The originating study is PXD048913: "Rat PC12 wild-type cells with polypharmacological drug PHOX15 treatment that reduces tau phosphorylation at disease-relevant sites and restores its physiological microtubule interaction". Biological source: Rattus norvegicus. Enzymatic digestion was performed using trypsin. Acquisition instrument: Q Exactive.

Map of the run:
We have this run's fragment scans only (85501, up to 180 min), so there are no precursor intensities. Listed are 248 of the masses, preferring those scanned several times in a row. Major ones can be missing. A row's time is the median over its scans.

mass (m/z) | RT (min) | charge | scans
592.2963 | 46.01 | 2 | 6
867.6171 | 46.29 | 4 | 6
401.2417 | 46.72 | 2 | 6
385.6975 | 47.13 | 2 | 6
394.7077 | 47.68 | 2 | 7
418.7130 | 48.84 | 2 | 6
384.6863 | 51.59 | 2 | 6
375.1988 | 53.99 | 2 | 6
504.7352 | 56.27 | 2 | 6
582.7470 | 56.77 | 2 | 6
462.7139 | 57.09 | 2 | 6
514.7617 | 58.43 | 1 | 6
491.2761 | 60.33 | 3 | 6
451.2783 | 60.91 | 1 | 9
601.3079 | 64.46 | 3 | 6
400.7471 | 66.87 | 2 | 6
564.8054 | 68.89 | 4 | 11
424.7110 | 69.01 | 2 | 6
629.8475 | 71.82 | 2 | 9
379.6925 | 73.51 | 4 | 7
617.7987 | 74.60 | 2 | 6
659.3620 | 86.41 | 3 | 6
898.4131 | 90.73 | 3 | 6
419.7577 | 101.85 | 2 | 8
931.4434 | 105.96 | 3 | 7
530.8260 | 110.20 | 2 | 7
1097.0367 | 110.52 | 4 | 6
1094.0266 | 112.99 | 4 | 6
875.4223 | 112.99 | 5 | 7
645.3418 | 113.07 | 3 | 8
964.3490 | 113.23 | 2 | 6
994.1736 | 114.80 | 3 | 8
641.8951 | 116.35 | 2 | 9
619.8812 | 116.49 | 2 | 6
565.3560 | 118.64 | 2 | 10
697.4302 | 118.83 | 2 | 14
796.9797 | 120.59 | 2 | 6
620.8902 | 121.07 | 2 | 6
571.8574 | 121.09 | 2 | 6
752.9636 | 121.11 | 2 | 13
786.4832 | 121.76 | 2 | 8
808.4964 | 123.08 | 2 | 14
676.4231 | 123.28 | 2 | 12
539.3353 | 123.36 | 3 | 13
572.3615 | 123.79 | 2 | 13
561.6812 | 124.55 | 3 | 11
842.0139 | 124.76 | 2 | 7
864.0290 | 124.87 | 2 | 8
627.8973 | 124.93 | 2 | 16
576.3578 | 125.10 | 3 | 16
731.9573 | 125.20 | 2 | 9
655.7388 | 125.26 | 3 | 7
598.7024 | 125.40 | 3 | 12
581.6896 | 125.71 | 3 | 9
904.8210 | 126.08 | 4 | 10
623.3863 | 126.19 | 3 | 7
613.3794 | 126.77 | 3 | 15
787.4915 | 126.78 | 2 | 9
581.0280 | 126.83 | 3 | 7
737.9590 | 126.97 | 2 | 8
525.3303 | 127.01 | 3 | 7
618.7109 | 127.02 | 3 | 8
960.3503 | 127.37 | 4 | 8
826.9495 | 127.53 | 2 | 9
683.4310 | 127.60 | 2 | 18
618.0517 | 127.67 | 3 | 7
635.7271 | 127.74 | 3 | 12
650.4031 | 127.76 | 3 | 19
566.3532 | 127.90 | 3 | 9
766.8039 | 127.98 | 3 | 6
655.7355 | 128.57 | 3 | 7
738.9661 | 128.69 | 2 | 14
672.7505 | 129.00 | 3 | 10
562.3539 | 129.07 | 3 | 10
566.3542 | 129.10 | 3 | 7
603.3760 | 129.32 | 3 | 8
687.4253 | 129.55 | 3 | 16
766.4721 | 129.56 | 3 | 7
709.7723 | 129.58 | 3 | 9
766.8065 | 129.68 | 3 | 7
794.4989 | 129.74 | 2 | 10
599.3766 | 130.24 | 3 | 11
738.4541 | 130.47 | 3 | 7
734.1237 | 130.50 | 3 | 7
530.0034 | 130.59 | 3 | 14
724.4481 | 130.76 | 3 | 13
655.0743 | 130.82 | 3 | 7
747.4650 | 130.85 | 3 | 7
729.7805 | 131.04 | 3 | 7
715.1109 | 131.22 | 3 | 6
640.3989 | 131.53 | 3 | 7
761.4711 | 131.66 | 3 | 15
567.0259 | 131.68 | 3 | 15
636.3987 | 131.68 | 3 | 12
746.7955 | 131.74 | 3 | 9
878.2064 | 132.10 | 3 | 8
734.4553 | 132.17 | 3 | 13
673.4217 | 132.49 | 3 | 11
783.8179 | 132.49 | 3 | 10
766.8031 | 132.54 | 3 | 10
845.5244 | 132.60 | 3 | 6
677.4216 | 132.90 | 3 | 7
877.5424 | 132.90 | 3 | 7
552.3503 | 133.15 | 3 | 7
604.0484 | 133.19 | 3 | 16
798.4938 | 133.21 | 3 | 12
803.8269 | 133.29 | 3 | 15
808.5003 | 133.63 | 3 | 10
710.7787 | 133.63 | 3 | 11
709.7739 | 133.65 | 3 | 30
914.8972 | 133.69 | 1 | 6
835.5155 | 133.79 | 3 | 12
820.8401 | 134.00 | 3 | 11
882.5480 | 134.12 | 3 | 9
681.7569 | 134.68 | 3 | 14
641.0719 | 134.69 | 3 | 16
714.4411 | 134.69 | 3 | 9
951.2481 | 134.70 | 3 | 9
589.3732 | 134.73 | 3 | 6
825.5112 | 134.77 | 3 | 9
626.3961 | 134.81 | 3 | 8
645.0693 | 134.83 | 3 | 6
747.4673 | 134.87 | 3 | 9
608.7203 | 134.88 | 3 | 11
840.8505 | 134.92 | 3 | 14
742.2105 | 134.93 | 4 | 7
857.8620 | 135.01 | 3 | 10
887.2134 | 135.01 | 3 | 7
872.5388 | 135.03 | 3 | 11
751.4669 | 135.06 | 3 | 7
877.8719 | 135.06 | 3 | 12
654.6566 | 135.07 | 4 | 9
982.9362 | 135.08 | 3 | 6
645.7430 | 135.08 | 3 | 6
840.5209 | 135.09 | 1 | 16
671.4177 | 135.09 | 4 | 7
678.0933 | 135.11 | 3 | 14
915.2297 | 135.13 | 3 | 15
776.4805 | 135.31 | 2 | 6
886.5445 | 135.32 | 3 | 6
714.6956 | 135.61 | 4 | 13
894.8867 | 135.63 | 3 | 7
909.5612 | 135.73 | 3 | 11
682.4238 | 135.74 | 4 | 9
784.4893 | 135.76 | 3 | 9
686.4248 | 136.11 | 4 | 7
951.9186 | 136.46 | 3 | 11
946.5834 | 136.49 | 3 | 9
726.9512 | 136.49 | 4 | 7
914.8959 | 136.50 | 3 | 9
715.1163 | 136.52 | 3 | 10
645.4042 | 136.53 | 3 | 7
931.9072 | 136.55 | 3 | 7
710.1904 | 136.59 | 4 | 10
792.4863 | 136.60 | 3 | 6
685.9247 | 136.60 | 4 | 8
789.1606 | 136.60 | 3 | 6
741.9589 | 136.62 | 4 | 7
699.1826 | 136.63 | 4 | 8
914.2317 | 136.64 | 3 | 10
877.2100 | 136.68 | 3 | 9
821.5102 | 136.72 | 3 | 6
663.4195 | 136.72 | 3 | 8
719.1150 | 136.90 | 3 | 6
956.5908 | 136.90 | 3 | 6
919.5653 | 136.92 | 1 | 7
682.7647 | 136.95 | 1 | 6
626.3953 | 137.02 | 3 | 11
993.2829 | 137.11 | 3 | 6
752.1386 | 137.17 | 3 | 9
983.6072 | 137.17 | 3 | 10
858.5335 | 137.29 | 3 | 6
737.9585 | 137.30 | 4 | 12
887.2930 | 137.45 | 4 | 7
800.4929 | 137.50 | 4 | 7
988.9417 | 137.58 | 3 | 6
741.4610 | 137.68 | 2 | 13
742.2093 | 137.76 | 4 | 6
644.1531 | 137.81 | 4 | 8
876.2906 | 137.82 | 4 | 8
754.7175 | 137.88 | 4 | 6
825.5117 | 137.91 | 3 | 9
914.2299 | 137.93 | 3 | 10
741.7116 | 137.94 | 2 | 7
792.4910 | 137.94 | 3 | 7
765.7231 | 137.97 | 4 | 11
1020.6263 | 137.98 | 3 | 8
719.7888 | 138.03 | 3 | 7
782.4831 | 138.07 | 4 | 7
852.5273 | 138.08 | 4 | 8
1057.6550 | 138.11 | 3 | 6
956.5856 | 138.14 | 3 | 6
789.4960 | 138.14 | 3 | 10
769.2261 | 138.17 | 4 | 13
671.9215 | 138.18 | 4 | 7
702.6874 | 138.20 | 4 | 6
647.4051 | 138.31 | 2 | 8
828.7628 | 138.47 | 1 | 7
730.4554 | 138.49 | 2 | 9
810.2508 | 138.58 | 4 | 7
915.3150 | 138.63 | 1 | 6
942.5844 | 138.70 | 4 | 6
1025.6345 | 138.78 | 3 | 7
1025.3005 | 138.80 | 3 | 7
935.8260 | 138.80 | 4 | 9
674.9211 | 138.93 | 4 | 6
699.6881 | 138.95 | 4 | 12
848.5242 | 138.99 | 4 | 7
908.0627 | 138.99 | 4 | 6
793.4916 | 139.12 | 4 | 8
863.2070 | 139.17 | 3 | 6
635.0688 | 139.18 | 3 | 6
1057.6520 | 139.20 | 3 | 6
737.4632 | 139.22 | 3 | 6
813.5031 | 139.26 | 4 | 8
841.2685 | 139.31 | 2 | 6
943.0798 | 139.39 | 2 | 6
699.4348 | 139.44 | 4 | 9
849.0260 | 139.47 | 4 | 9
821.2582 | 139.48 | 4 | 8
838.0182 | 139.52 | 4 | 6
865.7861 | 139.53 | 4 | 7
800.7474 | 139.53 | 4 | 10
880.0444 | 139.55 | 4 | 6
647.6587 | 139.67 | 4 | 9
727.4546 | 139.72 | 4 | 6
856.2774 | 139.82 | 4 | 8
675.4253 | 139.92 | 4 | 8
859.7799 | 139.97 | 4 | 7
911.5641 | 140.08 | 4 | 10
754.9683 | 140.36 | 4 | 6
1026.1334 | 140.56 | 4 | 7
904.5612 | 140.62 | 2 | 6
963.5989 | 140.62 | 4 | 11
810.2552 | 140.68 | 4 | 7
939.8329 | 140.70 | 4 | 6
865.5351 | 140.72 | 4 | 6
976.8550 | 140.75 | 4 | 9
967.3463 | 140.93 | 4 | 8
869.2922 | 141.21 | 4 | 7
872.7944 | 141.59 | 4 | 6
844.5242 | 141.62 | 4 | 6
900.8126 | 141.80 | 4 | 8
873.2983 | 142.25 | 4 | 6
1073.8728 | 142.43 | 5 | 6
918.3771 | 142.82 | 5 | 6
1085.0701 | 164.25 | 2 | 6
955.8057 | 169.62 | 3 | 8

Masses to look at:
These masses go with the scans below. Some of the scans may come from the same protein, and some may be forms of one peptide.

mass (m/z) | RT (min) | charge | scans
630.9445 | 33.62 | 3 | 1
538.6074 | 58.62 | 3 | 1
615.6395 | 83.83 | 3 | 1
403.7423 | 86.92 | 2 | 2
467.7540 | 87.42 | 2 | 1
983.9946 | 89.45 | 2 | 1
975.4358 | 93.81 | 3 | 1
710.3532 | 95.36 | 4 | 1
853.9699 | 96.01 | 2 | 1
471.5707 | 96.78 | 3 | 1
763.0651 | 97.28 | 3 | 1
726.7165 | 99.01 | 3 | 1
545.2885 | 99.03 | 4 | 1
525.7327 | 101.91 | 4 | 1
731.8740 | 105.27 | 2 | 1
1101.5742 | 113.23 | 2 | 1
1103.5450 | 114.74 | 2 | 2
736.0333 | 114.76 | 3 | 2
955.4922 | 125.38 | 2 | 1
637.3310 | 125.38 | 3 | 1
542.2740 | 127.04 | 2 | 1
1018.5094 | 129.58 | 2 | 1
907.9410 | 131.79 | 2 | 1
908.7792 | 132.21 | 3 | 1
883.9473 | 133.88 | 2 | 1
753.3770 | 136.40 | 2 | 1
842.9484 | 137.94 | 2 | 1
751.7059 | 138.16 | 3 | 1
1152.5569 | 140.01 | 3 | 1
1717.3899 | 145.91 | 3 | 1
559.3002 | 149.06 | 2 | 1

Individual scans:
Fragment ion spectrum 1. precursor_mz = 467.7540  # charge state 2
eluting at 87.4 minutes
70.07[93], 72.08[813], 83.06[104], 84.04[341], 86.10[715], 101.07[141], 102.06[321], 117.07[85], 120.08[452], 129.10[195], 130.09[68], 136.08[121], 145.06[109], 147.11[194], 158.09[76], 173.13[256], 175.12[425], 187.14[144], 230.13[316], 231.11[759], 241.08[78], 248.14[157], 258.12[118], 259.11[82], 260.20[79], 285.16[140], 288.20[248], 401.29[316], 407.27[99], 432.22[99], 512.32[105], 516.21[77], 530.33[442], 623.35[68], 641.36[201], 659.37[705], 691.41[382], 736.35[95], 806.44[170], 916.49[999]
Identified fragments: 86.10 -> imm. L/I, 659.37 -> y5+, 120.08 -> imm. F, 530.33 -> y4+, 175.12 -> y1+, 84.04 -> imm. E-H2O, 102.06 -> imm. E, 401.29 -> y3+, 288.20 -> y2+, 641.36 -> y5-H2O+, 806.44 -> y6+, 248.14 -> a2+, 101.07 -> a1+, 258.12 -> b2-H2O+, 512.32 -> y4-H2O+, 516.21 -> b4-H2O+, 158.09 -> y1-NH3+
Sequences that fit:
1. QFEELLR	near certain
Source protein: Glutaredoxin-3 (Glrx3, Q9JLZ1)

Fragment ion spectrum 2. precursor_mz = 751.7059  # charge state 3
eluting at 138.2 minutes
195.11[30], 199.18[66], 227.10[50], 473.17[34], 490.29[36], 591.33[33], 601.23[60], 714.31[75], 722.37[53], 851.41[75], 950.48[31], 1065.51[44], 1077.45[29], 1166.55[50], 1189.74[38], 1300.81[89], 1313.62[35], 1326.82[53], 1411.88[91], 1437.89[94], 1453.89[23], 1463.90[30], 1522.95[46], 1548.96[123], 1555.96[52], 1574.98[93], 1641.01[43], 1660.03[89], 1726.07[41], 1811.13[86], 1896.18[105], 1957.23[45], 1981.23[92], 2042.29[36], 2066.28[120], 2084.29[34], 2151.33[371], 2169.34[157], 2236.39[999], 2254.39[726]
Identified fragments: 851.41 -> y7+, 199.18 -> a2+, 722.37 -> y6+, 1166.55 -> y10+, 1065.51 -> y9+, 490.29 -> y4+, 1313.62 -> y11+, 591.33 -> y5+, 950.48 -> y8+
Sequences that fit:
1. LIPEMDQIFTDVEMTTLEK	very likely
Source protein: Hypoxia up-regulated protein 1 (Hyou1, Q63617)

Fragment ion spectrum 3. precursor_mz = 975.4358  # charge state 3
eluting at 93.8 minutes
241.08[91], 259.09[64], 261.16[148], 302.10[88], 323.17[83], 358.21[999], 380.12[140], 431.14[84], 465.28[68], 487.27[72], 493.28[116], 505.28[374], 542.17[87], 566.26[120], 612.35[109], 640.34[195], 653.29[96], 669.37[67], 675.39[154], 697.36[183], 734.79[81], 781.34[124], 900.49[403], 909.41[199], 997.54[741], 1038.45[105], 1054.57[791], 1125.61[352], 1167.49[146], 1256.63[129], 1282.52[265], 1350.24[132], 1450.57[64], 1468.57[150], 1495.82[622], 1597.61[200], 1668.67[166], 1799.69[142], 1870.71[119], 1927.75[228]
Identified fragments: 358.21 -> y4+, 1054.57 -> y11+, 997.54 -> y10+, 900.49 -> y9+, 505.28 -> y5+, 1125.61 -> y12+, 1282.52 -> b11+, 1927.75 -> b18+, 1597.61 -> b14+, 909.41 -> b8+, 640.34 -> PPQGLF internal, 1668.67 -> b15+, 675.39 -> y7+, 1468.57 -> b13+, 261.16 -> y3+, 1167.49 -> b10+, 1799.69 -> b16+, 1256.63 -> y13+, 781.34 -> b7+, 566.26 -> b5+, 1870.71 -> b17+, 493.28 -> PPQGL internal, 1038.45 -> b9+, 653.29 -> b6+, 241.08 -> EE-H2O internal, 302.10 -> EDG internal, 431.14 -> EEDG internal, 323.17 -> PPQ internal, 734.79 -> b13++, 1450.57 -> b13-H2O+, 259.09 -> EE internal
Sequences that fit:
1. GELEHSQQEEDGEEAMAGPPQGLFPGGK	near certain
Source protein: Chromogranin-A (Chga, P10354)

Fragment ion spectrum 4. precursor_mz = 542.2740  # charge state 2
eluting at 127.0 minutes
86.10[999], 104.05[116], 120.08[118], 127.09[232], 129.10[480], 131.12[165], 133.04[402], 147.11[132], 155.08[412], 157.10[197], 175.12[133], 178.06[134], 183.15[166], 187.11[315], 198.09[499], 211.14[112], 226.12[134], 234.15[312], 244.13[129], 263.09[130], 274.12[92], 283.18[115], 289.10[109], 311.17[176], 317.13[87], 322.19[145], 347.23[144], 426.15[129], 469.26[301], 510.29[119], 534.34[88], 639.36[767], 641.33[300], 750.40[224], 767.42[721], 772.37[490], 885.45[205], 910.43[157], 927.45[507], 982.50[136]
Identified fragments: 86.10 -> imm. L/I, 639.36 -> y5+, 767.42 -> y6+, 927.45 -> y7+, 129.10 -> a1+, 133.04 -> imm. C(cam), 469.26 -> y3+, 750.40 -> y6-NH3+, 157.10 -> b1+, 322.19 -> y2+, 175.12 -> y1+, 120.08 -> imm. F, 289.10 -> C[+57.0215]Q internal, 317.13 -> b2+
Sequences that fit:
1. [+43.0058]-LC[+57.0215]QGLFFR	very likely
Source protein: Hypoxia up-regulated protein 1 (Hyou1, Q63617)

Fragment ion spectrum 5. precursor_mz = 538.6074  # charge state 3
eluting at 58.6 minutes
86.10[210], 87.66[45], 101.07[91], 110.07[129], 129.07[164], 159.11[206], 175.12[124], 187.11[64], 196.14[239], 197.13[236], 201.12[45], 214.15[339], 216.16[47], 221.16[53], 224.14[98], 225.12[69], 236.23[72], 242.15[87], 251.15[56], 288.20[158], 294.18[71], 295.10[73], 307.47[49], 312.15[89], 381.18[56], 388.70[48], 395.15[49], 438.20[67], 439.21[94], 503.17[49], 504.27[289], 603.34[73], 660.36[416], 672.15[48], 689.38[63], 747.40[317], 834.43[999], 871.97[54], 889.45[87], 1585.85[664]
Identified fragments: nothing assigned
Sequences that fit: none found

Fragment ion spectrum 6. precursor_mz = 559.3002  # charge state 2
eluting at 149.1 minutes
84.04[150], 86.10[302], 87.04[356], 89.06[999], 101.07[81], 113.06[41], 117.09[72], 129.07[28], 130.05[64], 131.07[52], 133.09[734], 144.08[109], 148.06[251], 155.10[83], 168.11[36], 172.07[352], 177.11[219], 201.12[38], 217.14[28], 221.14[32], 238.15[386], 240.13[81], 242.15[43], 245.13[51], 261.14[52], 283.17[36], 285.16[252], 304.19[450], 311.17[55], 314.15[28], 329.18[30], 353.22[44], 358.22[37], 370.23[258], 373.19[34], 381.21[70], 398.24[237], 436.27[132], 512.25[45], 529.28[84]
Identified fragments: 172.07 -> b1+, 86.10 -> imm. L/I, 285.16 -> b2+, 148.06 -> y1+, 398.24 -> b3+, 84.04 -> imm. E-H2O, 144.08 -> a1+, 529.28 -> b4+, 101.07 -> imm. Q, 381.21 -> b3-NH3+, 130.05 -> y1-H2O+, 311.17 -> LQS-H2O internal, 261.14 -> y2+, 512.25 -> b4-NH3+, 358.22 -> LLM internal, 373.19 -> MLQ internal, 329.18 -> LQS internal
Sequences that fit:
1. [+43.0058]-QLLMLQSLE	very likely
Source protein: AP-2 complex subunit sigma (Ap2s1, P62744)

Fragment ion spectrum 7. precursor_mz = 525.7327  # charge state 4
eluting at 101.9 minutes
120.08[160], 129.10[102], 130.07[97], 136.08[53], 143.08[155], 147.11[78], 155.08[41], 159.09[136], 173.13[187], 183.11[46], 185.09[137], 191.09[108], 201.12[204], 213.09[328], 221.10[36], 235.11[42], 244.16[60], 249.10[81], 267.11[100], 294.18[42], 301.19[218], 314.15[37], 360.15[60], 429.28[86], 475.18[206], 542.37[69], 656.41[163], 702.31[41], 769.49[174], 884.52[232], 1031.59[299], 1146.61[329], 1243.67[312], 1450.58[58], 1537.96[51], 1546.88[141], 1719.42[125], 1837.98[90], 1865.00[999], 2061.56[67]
Identified fragments: 475.18 -> b4-H2O+, 120.08 -> imm. F, 159.09 -> imm. W, 129.10 -> y1-H2O+, 267.11 -> b2+, 249.10 -> b2-H2O+, 147.11 -> y1+, 136.08 -> imm. Y, 294.18 -> y2+
Sequences that fit:
1. EHPESYHSFMWNNFFK	toss-up
Source protein: Glucosamine-6-phosphate isomerase (Gnpda1, A0A8I6AB87), if the peptide is right
Likely interfering peptide: ISMPDFDLNLKGPK (3+, m/z 525.61): 201.12 -> b2+, 244.16 -> y2+, 301.19 -> y3+, 429.28 -> y4+, 542.37 -> y5+, 656.41 -> y6+, 769.49 -> y7+, 884.52 -> y8+, 1031.59 -> y9+, 1146.61 -> y10+, 1243.67 -> y11+

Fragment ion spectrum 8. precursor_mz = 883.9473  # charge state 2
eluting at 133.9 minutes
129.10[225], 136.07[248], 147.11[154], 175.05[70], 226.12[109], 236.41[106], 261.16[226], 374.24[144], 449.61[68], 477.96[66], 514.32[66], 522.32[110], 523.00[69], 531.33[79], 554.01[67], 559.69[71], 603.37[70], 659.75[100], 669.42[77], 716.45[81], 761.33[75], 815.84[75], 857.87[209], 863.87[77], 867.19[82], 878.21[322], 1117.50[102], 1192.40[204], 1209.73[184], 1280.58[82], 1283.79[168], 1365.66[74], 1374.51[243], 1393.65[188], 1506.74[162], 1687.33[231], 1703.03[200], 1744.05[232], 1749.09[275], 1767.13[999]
Identified fragments: 136.07 -> imm. Y, 261.16 -> y2+, 129.10 -> y1-H2O+, 1393.65 -> b11+, 1506.74 -> b12+, 147.11 -> y1+, 374.24 -> y3+, 1117.50 -> b9+, 1280.58 -> b10+, 761.33 -> b6+, 1365.66 -> a11+, 175.05 -> b1+
Sequences that fit:
1. [+43.0058]-MMALDREVQYLLNK	very likely
Source protein: Hypoxia up-regulated protein 1 (Hyou1, Q63617)

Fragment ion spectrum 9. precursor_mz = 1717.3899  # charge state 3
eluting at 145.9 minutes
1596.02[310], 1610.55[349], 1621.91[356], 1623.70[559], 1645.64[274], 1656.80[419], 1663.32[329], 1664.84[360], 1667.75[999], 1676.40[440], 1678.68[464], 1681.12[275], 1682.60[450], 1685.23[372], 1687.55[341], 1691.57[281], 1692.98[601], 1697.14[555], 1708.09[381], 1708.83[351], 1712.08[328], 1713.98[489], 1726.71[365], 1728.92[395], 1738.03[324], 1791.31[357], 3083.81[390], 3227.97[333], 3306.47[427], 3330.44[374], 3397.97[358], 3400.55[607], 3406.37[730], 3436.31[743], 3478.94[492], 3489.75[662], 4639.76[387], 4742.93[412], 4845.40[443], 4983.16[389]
Identified fragments: nothing assigned
Sequences that fit: unassigned

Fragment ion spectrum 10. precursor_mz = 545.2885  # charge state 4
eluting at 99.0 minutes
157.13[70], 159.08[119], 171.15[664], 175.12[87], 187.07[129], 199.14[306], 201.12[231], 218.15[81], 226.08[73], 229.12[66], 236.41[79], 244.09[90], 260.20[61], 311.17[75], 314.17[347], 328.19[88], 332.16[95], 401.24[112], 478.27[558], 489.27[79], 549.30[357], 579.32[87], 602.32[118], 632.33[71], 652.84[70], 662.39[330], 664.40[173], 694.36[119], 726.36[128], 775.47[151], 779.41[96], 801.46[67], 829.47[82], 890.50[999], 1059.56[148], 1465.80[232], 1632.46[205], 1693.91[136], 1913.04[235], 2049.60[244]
Identified fragments: 1465.80 -> y13+, 1059.56 -> y9+, 1693.91 -> y15+, 244.09 -> b2+, 829.47 -> y7+, 489.27 -> y13+++, 226.08 -> b2-H2O+, 260.20 -> y2+
Sequences that fit:
1. ENIQEVVGHITEGVC[+57.0215]RPLK	very likely
Source protein: Conserved oligomeric Golgi complex subunit 6 (Cog6, Q68FP9)
Likely interfering peptide: VVDLLAPYAK (2+, m/z 544.82): 199.14 -> b2+, 218.15 -> y2+, 314.17 -> b3+, 478.27 -> y4+, 549.30 -> y5+, 662.39 -> y6+, 775.47 -> y7+, 890.50 -> y8+

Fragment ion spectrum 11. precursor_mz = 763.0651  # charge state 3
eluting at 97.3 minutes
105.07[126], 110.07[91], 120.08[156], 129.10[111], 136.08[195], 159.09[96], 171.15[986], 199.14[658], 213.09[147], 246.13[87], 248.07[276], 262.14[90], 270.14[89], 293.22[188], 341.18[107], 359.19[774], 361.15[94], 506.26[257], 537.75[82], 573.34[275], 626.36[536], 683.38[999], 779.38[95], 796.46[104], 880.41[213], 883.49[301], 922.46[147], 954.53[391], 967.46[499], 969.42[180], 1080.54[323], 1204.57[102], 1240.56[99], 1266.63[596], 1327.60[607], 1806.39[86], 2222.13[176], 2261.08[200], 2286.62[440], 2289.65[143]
Identified fragments: 683.38 -> y7+, 171.15 -> a2+, 199.14 -> b2+, 626.36 -> y6+, 954.53 -> y10+, 883.49 -> y9+, 796.46 -> y8+
Sequences that fit:
1. VVETSSTTEASAAVASLGPAVSPR	very likely
Source protein: Armadillo repeat containing, X-linked 2 (Armcx2, A0A8I5ZLU9)
Likely interfering peptide: VVSC[+57.0215]LSTC[+57.0215]IFPDK (2+, m/z 763.37): 262.14 -> y2+, 359.19 -> y3+, 506.26 -> y4+, 779.38 -> y6+, 967.46 -> y8+, 1080.54 -> y9+, 1240.56 -> y10+, 1327.60 -> y11+

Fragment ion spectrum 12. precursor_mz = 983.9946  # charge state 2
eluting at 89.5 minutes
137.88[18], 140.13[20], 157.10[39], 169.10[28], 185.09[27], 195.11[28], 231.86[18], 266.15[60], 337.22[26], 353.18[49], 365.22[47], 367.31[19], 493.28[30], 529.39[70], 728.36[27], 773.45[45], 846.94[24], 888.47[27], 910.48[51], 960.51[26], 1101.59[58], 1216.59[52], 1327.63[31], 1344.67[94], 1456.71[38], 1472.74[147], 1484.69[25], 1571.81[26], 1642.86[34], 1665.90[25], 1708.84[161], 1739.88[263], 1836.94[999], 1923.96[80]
Identified fragments: nothing assigned
Sequences that fit: unassigned

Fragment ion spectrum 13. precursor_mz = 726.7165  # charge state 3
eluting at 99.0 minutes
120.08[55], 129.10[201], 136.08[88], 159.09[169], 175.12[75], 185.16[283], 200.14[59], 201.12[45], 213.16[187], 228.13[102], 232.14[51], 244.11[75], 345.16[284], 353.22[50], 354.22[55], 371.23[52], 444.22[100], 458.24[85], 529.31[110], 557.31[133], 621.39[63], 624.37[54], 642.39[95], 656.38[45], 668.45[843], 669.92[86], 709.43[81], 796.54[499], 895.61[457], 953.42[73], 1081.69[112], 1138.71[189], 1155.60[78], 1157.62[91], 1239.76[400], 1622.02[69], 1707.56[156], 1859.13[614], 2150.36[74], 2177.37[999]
Identified fragments: 129.10 -> y1-H2O+, 1155.60 -> y10-NH3+
Sequences that fit:
1. ENIQEVVGHITEGVC[+57.0215]RPLK	toss-up
Source protein: Conserved oligomeric Golgi complex subunit 6 (Cog6, Q68FP9), if the peptide is right
Likely interfering peptide: LVTGWVKPIIIGR (2+, m/z 726.46): 175.12 -> y1+, 213.16 -> b2+, 232.14 -> y2+, 371.23 -> b4+, 557.31 -> b5+, 656.38 -> b6+, 668.45 -> y6+, 796.54 -> y7+, 895.61 -> y8+, 1081.69 -> y9+, 1138.71 -> y10+, 1239.76 -> y11+

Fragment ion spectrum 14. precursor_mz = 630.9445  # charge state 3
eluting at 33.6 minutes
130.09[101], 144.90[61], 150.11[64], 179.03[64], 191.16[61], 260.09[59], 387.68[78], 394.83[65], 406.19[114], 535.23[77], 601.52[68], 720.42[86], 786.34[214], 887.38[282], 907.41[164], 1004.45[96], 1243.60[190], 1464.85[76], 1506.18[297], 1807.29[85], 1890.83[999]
Identified fragments: 1890.83 -> prec+, 887.38 -> b9+, 786.34 -> b8+, 907.41 -> y8+, 406.19 -> y4+, 130.09 -> y1-NH3+, 1004.45 -> y9+, 387.68 -> y7-H2O++, 535.23 -> y5+
Sequences that fit:
1. GDAAREGETPDEKESGDK	very likely
Source protein: Hypoxia up-regulated protein 1 (Hyou1, Q63617)

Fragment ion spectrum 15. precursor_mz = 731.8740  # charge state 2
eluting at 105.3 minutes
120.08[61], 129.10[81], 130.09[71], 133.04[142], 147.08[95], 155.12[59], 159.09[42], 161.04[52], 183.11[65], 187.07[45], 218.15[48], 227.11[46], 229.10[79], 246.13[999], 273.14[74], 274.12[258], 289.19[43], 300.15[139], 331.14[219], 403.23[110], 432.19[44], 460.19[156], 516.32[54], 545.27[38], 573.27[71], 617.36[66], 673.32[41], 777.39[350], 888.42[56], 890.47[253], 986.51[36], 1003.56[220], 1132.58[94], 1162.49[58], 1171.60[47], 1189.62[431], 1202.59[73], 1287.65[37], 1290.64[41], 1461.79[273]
Identified fragments: 246.13 -> a2+, 1189.62 -> y11+, 777.39 -> y7+, 274.12 -> b2+, 890.47 -> y8+, 1003.56 -> y9+, 331.14 -> b3+, 460.19 -> b4+, 133.04 -> a1+, 300.15 -> LGE internal, 403.23 -> y4+, 129.10 -> y1-H2O+, 130.09 -> y1-NH3+, 573.27 -> b5+, 617.36 -> y6+, 516.32 -> y5+, 218.15 -> y2+, 187.07 -> GE internal, 432.19 -> a4+, 289.19 -> y3+, 545.27 -> a5+
Sequences that fit:
1. C[+57.0215]LGELIC[+57.0215]TLNAAK	near certain
Source protein: Triosephosphate isomerase (Tpi1, P48500)

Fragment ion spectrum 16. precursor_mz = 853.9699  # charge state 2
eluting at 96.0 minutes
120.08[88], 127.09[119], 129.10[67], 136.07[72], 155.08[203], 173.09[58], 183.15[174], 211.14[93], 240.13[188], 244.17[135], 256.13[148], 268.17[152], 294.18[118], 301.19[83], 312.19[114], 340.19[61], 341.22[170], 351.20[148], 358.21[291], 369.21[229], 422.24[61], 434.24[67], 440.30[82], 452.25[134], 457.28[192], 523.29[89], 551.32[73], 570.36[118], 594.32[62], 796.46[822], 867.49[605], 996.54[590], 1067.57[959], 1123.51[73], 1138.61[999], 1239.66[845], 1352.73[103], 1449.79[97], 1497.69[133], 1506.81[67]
Identified fragments: 1138.61 -> y12+, 1067.57 -> y11+, 1239.66 -> y13+, 796.46 -> y8+, 867.49 -> y9+, 996.54 -> y10+, 358.21 -> y4+, 369.21 -> TGPL internal, 155.08 -> GP internal, 457.28 -> y5+, 240.13 -> b3-H2O+, 183.15 -> PL-CO internal, 268.17 -> GPL internal, 256.13 -> TGP internal, 244.17 -> y2+, 127.09 -> GP-CO internal, 570.36 -> y6+, 294.18 -> PLT-H2O internal, 312.19 -> PLT internal, 1352.73 -> y14+, 1449.79 -> y15+, 211.14 -> PL internal, 301.19 -> y3+, 551.32 -> b6-H2O+, 1506.81 -> y16+, 129.10 -> y1-H2O+, 340.19 -> PEI internal, 173.09 -> TA internal
Sequences that fit:
1. VTGPLTAAEAPEIVGGPK	near certain
Source protein: Armadillo repeat containing, X-linked 2 (Armcx2, A0A8I5ZLU9)

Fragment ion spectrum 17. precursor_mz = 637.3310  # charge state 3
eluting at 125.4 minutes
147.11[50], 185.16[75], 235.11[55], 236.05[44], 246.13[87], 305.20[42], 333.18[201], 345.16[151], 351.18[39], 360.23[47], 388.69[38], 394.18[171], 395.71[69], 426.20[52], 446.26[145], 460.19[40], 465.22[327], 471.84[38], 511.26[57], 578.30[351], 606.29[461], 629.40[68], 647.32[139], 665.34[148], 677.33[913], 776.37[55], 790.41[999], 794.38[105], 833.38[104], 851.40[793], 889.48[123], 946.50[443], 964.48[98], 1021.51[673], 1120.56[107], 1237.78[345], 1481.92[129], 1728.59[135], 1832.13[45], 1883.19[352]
Identified fragments: 790.41 -> y7+, 677.33 -> y6+, 851.40 -> b8+, 1021.51 -> b10+, 606.29 -> y5+, 946.50 -> y9+, 578.30 -> b5+, 465.22 -> b4+, 333.18 -> y3+, 394.18 -> b3+, 345.16 -> IAC[+57.0215] internal, 665.34 -> b6+, 446.26 -> y4+, 647.32 -> b6-H2O+, 889.48 -> y8+, 1120.56 -> b11+, 794.38 -> b7+, 833.38 -> b8-H2O+, 964.48 -> b9+, 395.71 -> y7++, 511.26 -> b10++, 776.37 -> b7-H2O+, 426.20 -> b8++, 147.11 -> y1+, 460.19 -> C[+57.0215]IGE internal, 388.69 -> b7-H2O++
Sequences that fit:
1. [+43.0058]-VNHALSEGLGVIAC[+57.0215]IGEK	very likely
Source protein: Triosephosphate isomerase (Tpi1, P48500)

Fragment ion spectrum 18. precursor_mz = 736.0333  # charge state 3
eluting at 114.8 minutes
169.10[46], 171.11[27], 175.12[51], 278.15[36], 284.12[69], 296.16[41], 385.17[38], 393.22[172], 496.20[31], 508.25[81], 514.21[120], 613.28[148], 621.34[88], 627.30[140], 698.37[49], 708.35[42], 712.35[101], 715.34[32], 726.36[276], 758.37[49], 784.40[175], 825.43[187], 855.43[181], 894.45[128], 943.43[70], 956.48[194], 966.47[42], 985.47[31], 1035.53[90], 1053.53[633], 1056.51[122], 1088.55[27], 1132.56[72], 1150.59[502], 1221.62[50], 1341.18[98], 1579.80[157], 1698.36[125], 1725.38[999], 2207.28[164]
Identified fragments: 1053.53 -> y9+, 1150.59 -> y10+, 726.36 -> b7+, 956.48 -> y8+, 825.43 -> b8+, 855.43 -> y7+, 784.40 -> y6+, 393.22 -> y3+, 1579.80 -> y14+, 613.28 -> PADTEV internal, 627.30 -> b6+, 1056.51 -> b10+, 514.21 -> PADTE internal, 1035.53 -> y9-H2O+, 621.34 -> y5+, 508.25 -> y4+, 284.12 -> PAD internal, 175.12 -> y1+, 1221.62 -> y11+, 698.37 -> a7+, 169.10 -> PA internal, 708.35 -> b7-H2O+, 296.16 -> PPT internal, 385.17 -> PADT internal, 278.15 -> PPT-H2O internal, 985.47 -> b9+
Sequences that fit:
1. LPADTEVVC[+57.0215]APPTAYIDFAR	near certain
Source protein: Triosephosphate isomerase (Tpi1, P48500)

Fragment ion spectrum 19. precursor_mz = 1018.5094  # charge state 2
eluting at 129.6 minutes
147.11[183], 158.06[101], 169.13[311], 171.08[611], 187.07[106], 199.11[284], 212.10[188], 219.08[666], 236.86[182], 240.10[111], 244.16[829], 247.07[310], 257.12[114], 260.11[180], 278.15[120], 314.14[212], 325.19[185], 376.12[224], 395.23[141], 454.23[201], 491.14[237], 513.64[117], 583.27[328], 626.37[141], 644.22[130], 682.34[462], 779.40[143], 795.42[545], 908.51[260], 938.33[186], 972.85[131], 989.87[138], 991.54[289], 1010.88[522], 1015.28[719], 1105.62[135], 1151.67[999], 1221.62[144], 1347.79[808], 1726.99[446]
Identified fragments: 1151.67 -> y10+, 244.16 -> y2+, 1347.79 -> y12+, 219.08 -> a2+, 682.34 -> PNIEEV internal, 583.27 -> PNIEE internal, 247.07 -> b2+, 491.14 -> b4+, 376.12 -> b3+, 314.14 -> DPT internal, 454.23 -> PNIE internal, 325.19 -> PNI internal, 147.11 -> y1+, 395.23 -> PTPV internal
Sequences that fit:
1. DMEDPTPVPNIEEVLLPK	very likely
Source protein: a variant or close relative of SWI/SNF related, matrix associated, actin dependent regulator of chromatin, subfamily c, member 2 (Smarcc2, D4A510)

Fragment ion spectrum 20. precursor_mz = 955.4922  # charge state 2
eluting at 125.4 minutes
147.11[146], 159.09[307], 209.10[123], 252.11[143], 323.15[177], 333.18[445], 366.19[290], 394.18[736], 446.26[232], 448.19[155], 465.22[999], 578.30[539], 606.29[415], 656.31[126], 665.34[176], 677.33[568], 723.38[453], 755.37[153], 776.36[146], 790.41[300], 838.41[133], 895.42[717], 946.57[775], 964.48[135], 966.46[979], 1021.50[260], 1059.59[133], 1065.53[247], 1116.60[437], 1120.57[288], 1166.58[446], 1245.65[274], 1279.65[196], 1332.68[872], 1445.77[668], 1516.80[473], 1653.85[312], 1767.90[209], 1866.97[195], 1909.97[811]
Same neutral mass as scan 17, at another charge and at about the same time. Shared peaks include that scan's b10+, b11+, y1+, y3+, y4+, y5+, y6+ and y7+.
Identified fragments: 465.22 -> b4+, 1332.68 -> y13+, 1909.97 -> prec+, 394.18 -> b3+, 1445.77 -> y14+, 677.33 -> y6+, 578.30 -> b5+, 1516.80 -> y15+, 333.18 -> y3+, 1116.60 -> y11+, 606.29 -> y5+, 1653.85 -> y16+, 790.41 -> y7+, 366.19 -> a3+, 1120.57 -> b11+, 1245.65 -> y12+, 1021.50 -> b10+, 446.26 -> y4+, 1767.90 -> y17+, 323.15 -> NHA internal, 665.34 -> b6+, 448.19 -> b4-NH3+, 147.11 -> y1+, 776.36 -> b7-H2O+, 252.11 -> NH internal, 964.48 -> b9+, 1059.59 -> y10+, 209.10 -> HA internal
Sequences that fit:
1. [+43.0058]-VNHALSEGLGVIAC[+57.0215]IGEK	very likely
Source protein: Triosephosphate isomerase (Tpi1, P48500)

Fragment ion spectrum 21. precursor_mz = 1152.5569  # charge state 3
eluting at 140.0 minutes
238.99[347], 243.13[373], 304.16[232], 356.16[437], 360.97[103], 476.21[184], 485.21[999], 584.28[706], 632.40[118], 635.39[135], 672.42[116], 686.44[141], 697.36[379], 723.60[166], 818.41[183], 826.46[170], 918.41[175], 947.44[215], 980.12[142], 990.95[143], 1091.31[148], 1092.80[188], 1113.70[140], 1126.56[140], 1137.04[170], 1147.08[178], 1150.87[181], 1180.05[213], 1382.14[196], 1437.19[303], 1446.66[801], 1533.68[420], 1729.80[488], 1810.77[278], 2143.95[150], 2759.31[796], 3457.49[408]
Identified fragments: 485.21 -> b4+, 1446.66 -> y12+, 2759.31 -> y25+, 584.28 -> b5+, 1729.80 -> y15+, 356.16 -> b3+, 1533.68 -> y13+, 697.36 -> b6+, 243.13 -> LE internal, 304.16 -> y2+, 947.44 -> y8+, 476.21 -> y4+, 818.41 -> y7+
Sequences that fit:
1. C[+39.9949]VLEVISDSLSKPSPMPVSPEC[+57.0215]LETLQGDER	toss-up
Source protein: Chromogranin-A (Chga, P10354), if the peptide is right

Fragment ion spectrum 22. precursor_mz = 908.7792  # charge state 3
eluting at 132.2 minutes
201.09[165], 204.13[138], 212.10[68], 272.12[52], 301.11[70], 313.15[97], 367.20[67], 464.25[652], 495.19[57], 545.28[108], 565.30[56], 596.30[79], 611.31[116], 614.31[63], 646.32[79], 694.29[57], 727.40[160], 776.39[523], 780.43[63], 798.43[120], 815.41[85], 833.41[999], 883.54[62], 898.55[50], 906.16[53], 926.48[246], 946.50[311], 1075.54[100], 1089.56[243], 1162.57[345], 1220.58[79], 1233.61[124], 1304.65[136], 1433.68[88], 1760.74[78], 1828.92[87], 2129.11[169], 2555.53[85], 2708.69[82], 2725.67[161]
Identified fragments: 833.41 -> y8+, 464.25 -> y4+, 776.39 -> y7+, 1162.57 -> y11+, 946.50 -> y9+, 926.48 -> b9+, 1089.56 -> b10+, 201.09 -> AE internal, 727.40 -> b7+, 204.13 -> y2+, 1304.65 -> y13+, 1233.61 -> y12+, 798.43 -> b8+, 1075.54 -> y10+, 313.15 -> PNT internal, 1433.68 -> y14+, 815.41 -> y8-H2O+, 596.30 -> b6-H2O+, 1220.58 -> b11+, 301.11 -> NGE internal, 212.10 -> PN internal, 367.20 -> y3+, 614.31 -> b6+, 780.43 -> b8-H2O+, 495.19 -> YMAE internal, 565.30 -> y5+, 272.12 -> AEA internal
Sequences that fit:
1. VTNGELLAQYMAEAASELGPNTPYGK	near certain
Source protein: Endophilin-B2 (Sh3glb2, Q5PPJ9)

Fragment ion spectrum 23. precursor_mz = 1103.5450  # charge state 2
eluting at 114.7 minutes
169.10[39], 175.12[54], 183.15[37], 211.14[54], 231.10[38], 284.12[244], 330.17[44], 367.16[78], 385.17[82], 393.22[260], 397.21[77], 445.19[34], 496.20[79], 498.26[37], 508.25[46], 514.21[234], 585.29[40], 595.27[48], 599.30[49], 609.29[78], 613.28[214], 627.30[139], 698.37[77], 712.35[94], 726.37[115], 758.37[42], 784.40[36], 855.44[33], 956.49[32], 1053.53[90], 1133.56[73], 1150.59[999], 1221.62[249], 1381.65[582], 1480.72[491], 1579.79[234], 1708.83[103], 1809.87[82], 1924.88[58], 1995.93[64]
Same neutral mass as scan 18, at another charge and at about the same time. The peaks in common include scan 18's y4+, y6+, y7+, y8+, y9+, y10+, y11+ and y14+.
Identified fragments: 1150.59 -> y10+, 1381.65 -> y12+, 1480.72 -> y13+, 393.22 -> y3+, 1221.62 -> y11+, 284.12 -> PAD internal, 514.21 -> PADTE internal, 1579.79 -> y14+, 613.28 -> PADTEV internal, 627.30 -> b6+, 726.37 -> b7+, 1708.83 -> y15+, 1053.53 -> y9+, 385.17 -> PADT internal, 1809.87 -> y16+, 609.29 -> b6-H2O+, 397.21 -> b4+, 698.37 -> a7+, 1133.56 -> y10-NH3+, 1995.93 -> y18+, 211.14 -> b2+, 175.12 -> y1+, 599.30 -> a6+, 508.25 -> y4+, 330.17 -> TEV internal, 169.10 -> PA internal, 231.10 -> TE internal, 183.15 -> a2+, 498.26 -> b5+, 784.40 -> y6+, 445.19 -> DTEV internal, 855.44 -> y7+, 956.49 -> y8+
Sequences that fit:
1. LPADTEVVC[+57.0215]APPTAYIDFAR	near certain
Source protein: Triosephosphate isomerase (Tpi1, P48500)

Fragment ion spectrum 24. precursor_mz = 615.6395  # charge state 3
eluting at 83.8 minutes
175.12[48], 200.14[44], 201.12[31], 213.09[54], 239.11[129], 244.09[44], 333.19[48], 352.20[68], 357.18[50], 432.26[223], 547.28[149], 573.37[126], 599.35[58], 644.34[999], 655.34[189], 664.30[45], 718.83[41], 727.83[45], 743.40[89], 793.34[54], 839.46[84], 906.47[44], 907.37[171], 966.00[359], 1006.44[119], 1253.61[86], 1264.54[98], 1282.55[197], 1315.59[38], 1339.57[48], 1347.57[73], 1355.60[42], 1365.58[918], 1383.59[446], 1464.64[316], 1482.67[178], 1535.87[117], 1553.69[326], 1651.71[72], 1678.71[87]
Identified fragments: 655.34 -> b6+, 1006.44 -> y8+, 839.46 -> b8+, 793.34 -> y6+, 664.30 -> y5+, 201.12 -> a2+
Sequences that fit:
1. DLKPSNLAVNEDC[+57.0215]ELK	very likely
Source protein: Mitogen-activated protein kinase 14 (Mapk14, P70618)
Likely interfering peptide: THIQDNHDGTYTVAYVPDVTGR (4+, m/z 615.54): 175.12 -> y1+, 239.11 -> b2+, 333.19 -> y3+, 352.20 -> b3+, 432.26 -> y4+, 547.28 -> y5+, 644.34 -> y6+, 743.40 -> y7+, 906.47 -> y8+, 1282.55 -> b11+, 1383.59 -> b12+, 1482.67 -> b13+, 1553.69 -> b14+

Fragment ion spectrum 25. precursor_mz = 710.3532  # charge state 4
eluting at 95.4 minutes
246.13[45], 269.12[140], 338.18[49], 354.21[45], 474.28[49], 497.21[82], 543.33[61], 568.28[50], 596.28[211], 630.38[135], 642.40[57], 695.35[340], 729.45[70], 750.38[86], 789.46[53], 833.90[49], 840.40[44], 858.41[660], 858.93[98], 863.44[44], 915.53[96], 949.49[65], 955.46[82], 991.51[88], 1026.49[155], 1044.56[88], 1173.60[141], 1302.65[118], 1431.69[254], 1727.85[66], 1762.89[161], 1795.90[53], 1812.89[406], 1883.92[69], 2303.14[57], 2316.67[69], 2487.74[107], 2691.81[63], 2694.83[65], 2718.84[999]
Identified fragments: 858.41 -> b8+, 1812.89 -> y15+, 695.35 -> b7+, 1431.69 -> y11+, 596.28 -> b6+, 1026.49 -> b10+, 1173.60 -> y9+, 269.12 -> PGN internal, 630.38 -> y5+, 1302.65 -> y10+, 915.53 -> y7+, 1044.56 -> y8+, 955.46 -> b9+, 497.21 -> b5+, 729.45 -> y6+, 1883.92 -> y16+, 568.28 -> a6+, 474.28 -> y4+, 840.40 -> b8-H2O+
Sequences that fit:
1. SNASHVVYPAPGNLEEEEWVRPVMK	near certain
Source protein: SWI/SNF related, matrix associated, actin dependent regulator of chromatin, subfamily c, member 2 (Smarcc2, D4A510)

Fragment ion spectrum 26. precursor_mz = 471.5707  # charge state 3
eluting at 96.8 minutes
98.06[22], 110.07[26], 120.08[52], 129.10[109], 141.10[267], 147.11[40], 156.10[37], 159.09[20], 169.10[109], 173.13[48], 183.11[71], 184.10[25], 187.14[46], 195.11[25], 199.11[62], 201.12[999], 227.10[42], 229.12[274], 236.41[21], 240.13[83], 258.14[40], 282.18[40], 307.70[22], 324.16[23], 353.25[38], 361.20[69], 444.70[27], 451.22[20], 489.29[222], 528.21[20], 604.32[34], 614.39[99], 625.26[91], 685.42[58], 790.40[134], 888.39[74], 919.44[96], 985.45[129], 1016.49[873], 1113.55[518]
Identified fragments: 1016.49 -> b9+, 985.45 -> y8+, 129.10 -> y1-H2O+, 888.39 -> y7+, 199.11 -> y3++, 147.11 -> y1+, 444.70 -> y7++
Sequences that fit:
1. LVNTPYVDNSYK	likely
Source protein: Serine beta-lactamase-like protein LACTB, mitochondrial (Lactb, D3ZFJ6), if the peptide is right

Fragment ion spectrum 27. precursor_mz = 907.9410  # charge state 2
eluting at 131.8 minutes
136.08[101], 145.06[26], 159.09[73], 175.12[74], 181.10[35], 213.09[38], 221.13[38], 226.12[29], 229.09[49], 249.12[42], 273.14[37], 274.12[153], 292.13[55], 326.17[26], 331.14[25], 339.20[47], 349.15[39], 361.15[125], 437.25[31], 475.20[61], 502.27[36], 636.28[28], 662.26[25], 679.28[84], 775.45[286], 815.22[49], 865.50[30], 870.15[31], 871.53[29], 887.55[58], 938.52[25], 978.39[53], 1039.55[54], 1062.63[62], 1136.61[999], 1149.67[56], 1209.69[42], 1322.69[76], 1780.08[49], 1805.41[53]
Identified fragments: 1136.61 -> y9+, 775.45 -> y6+, 274.12 -> b2-H2O+, 361.15 -> b3-H2O+, 136.08 -> imm. Y, 679.28 -> b5+, 1322.69 -> y10+, 175.12 -> y1+, 159.09 -> imm. W, 475.20 -> b4-H2O+, 292.13 -> b2+, 1039.55 -> y8+, 339.20 -> PQL internal, 349.15 -> FSN internal, 502.27 -> YPQL internal, 437.25 -> y3+, 226.12 -> PQ internal, 145.06 -> b1+, 938.52 -> y7+, 662.26 -> b5-NH3+, 331.14 -> FSN-H2O internal
Sequences that fit:
1. [+43.0058]-TFSNWPTYPQLYVR	very likely
Source protein: Glutaredoxin-3 (Glrx3, Q9JLZ1)

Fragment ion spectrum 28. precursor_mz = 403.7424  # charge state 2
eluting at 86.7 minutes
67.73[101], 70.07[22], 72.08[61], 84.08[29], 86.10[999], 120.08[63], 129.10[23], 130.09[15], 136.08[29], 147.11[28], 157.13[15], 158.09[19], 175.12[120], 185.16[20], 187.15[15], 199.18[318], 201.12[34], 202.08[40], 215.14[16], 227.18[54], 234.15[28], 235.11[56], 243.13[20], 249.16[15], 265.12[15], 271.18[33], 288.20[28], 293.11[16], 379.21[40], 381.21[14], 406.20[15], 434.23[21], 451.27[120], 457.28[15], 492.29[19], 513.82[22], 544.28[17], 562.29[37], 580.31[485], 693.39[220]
Identified fragments: 86.10 -> imm. L/I, 580.31 -> y5+, 199.18 -> a2+, 693.39 -> y6+, 120.08 -> imm. F, 235.11 -> SF internal, 227.18 -> b2+, 562.29 -> y5-H2O+, 84.08 -> imm. K-NH3, 147.11 -> y1+, 129.10 -> y1-H2O+, 130.09 -> y1-NH3+, 381.21 -> y3+
Sequences that fit:
1. LLQASFK	long shot
2. IIAQFSK	long shot

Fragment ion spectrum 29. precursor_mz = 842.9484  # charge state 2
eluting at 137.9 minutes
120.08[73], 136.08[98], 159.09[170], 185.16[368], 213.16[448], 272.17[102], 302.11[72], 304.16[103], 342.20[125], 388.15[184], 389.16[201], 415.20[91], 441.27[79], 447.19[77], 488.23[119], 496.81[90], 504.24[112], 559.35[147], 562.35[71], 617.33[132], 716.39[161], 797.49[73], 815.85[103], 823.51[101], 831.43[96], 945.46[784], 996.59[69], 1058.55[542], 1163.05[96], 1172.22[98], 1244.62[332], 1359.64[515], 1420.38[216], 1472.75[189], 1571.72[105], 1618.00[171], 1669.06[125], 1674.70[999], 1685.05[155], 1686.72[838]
Identified fragments: 945.46 -> y8+, 1058.55 -> y9+, 1359.64 -> y11+, 213.16 -> b2+, 185.16 -> a2+, 1244.62 -> y10+, 1472.75 -> y12+, 159.09 -> imm. W, 716.39 -> y6+, 617.33 -> y5+, 342.20 -> LLD internal, 504.24 -> y4+, 304.16 -> y2+, 831.43 -> y7+, 415.20 -> y3-H2O+, 441.27 -> b4+, 302.11 -> DW internal
Sequences that fit:
1. VLLDWINDVLAEER	near certain
Source protein: a variant or close relative of Alpha-parvin (Parva, Q9HB97)

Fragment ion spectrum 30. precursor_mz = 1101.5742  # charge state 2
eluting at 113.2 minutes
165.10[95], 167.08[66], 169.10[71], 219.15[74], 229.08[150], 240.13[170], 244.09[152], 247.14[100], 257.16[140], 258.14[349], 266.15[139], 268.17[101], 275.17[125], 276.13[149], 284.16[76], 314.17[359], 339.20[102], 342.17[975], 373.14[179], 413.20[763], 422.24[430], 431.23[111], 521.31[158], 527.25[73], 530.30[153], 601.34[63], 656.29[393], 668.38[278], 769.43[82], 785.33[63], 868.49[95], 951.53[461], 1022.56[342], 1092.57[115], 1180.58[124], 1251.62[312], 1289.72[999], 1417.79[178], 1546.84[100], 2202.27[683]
Identified fragments: 1289.72 -> y12+, 342.17 -> b3+, 413.20 -> b4+, 951.53 -> y8+, 422.24 -> y3+, 656.29 -> b6+, 314.17 -> a3+, 258.14 -> y2-NH3+, 1022.56 -> y9+, 1251.62 -> b12+, 668.38 -> y5+, 373.14 -> NEE internal, 521.31 -> y4+, 530.30 -> PSVFV internal, 244.09 -> NE internal, 229.08 -> b2+, 276.13 -> FQ internal, 257.16 -> y2-H2O+, 266.15 -> PSV-H2O internal, 275.17 -> y2+, 1180.58 -> b11+, 1092.57 -> prec-H2O++, 431.23 -> PSVF internal, 339.20 -> PAVA internal, 268.17 -> PAV internal, 247.14 -> VF internal, 284.16 -> PSV internal, 219.15 -> VF-CO internal, 527.25 -> b5+, 169.10 -> PA internal, 785.33 -> b7+
Sequences that fit:
1. [+42.0106]-ADLANEEKPAVAPSVFVFQK	near certain
Source protein: Ran-binding protein 3 (rCG_44996, A6KQV6)

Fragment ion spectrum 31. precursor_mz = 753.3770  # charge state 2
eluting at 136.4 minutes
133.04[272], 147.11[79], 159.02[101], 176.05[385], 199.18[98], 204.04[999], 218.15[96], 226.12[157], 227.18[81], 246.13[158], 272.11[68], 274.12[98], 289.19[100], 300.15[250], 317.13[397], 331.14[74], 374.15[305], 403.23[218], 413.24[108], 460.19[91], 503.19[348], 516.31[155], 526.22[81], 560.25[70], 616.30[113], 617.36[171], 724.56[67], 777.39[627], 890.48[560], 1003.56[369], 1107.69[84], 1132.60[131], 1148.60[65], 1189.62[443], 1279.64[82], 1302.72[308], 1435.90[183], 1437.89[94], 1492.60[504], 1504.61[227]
Relative to scan 15, the neutral mass is about 43.01 Da heavier. Recurring here: that scan's y3+, y4+, y5+, y6+, y7+, y8+, y9+ and y11+. Moved by the same mass: scan 15's b2+ to 317.13, b3+ to 374.15, b4+ to 503.19.
Identified fragments: 204.04 -> b1+, 777.39 -> y7+, 890.48 -> y8+, 1189.62 -> y11+, 317.13 -> b2+, 176.05 -> a1+, 1003.56 -> y9+, 503.19 -> b4+, 374.15 -> b3+, 133.04 -> imm. C(cam), 300.15 -> LGE internal, 403.23 -> y4+, 617.36 -> y6+, 246.13 -> IC[+57.0215]-CO internal, 516.31 -> y5+, 1132.60 -> y10+, 413.24 -> LGEL internal, 289.19 -> y3+, 199.18 -> LI-CO internal, 274.12 -> IC[+57.0215] internal, 218.15 -> y2+, 227.18 -> LI internal, 147.11 -> y1+
Sequences that fit:
1. [+43.0058]-C[+57.0215]LGELIC[+57.0215]TLNAAK	very likely
Source protein: Triosephosphate isomerase (Tpi1, P48500)

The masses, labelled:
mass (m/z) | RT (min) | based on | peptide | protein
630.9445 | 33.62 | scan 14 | GDAAREGETPDEKESGDK | Hyou1
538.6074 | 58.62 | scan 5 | no label | -
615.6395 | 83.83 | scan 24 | DLKPSNLAVNEDC[+57.0215]ELK | Mapk14
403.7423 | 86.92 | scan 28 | LLQASFK (only a guess) | -
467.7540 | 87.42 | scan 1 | QFEELLR | Glrx3
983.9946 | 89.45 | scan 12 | no label | -
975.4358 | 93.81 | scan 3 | GELEHSQQEEDGEEAMAGPPQGLFPGGK | Chga
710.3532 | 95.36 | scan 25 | SNASHVVYPAPGNLEEEEWVRPVMK | Smarcc2
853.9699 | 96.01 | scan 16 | VTGPLTAAEAPEIVGGPK | Armcx2
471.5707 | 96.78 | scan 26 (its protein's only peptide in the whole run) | LVNTPYVDNSYK (uncertain) | Lactb, if the peptide is right (rests on one peptide)
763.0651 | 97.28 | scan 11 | VVETSSTTEASAAVASLGPAVSPR | Armcx2
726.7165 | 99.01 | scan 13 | ENIQEVVGHITEGVC[+57.0215]RPLK (only a guess) | Cog6, if the peptide is right
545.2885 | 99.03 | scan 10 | ENIQEVVGHITEGVC[+57.0215]RPLK | Cog6
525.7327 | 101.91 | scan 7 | EHPESYHSFMWNNFFK (uncertain) | Gnpda1, if the peptide is right
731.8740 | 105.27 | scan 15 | C[+57.0215]LGELIC[+57.0215]TLNAAK | Tpi1
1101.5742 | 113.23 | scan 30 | [+42.0106]-ADLANEEKPAVAPSVFVFQK | Ran-binding protein 3 (A6KQV6)
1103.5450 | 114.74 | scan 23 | LPADTEVVC[+57.0215]APPTAYIDFAR | Tpi1
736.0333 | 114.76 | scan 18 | LPADTEVVC[+57.0215]APPTAYIDFAR | Tpi1
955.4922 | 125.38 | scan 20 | [+43.0058]-VNHALSEGLGVIAC[+57.0215]IGEK | Tpi1
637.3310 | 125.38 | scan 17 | [+43.0058]-VNHALSEGLGVIAC[+57.0215]IGEK | Tpi1
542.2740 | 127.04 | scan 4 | [+43.0058]-LC[+57.0215]QGLFFR | Hyou1
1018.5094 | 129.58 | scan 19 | DMEDPTPVPNIEEVLLPK | a variant or close relative of Smarcc2
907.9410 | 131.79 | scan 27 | [+43.0058]-TFSNWPTYPQLYVR | Glrx3
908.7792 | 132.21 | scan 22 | VTNGELLAQYMAEAASELGPNTPYGK | Sh3glb2
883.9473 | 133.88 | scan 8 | [+43.0058]-MMALDREVQYLLNK | Hyou1
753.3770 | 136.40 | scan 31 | [+43.0058]-C[+57.0215]LGELIC[+57.0215]TLNAAK | Tpi1
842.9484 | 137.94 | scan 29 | VLLDWINDVLAEER | a variant or close relative of Parva
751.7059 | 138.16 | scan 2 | LIPEMDQIFTDVEMTTLEK | Hyou1
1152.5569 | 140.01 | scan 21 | C[+39.9949]VLEVISDSLSKPSPMPVSPEC[+57.0215]LETLQGDER (only a guess) | Chga, if the peptide is right
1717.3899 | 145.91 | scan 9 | no label | -
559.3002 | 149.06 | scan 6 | [+43.0058]-QLLMLQSLE | Ap2s1

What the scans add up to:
- Scans 1 and 27: 2 peptides of Glutaredoxin-3 (Glrx3, Q9JLZ1). These scans cover residues 23-29 and 297-310 of its 337 residues.
- Scans 2, 4, 8 and 14: 4 peptides of Hypoxia up-regulated protein 1 (Hyou1, Q63617). These scans cover residues 643-660, 804-811, 841-859 and 895-908 of its 999 residues.
- Scans 11 and 16: 2 peptides of Armadillo repeat containing, X-linked 2 (Armcx2, A0A8I5ZLU9). These scans cover residues 143-184 of its 770 residues.
- Scans 15, 17, 18, 20, 23 and 31: 3 peptides of Triosephosphate isomerase (Tpi1, P48500). These scans cover residues 21-53 and 114-131 of its 249 residues.
- Scans 19 and 25: 2 peptides of SWI/SNF related, matrix associated, actin dependent regulator of chromatin, subfamily c, member 2 (Smarcc2, D4A510) or of its close relatives.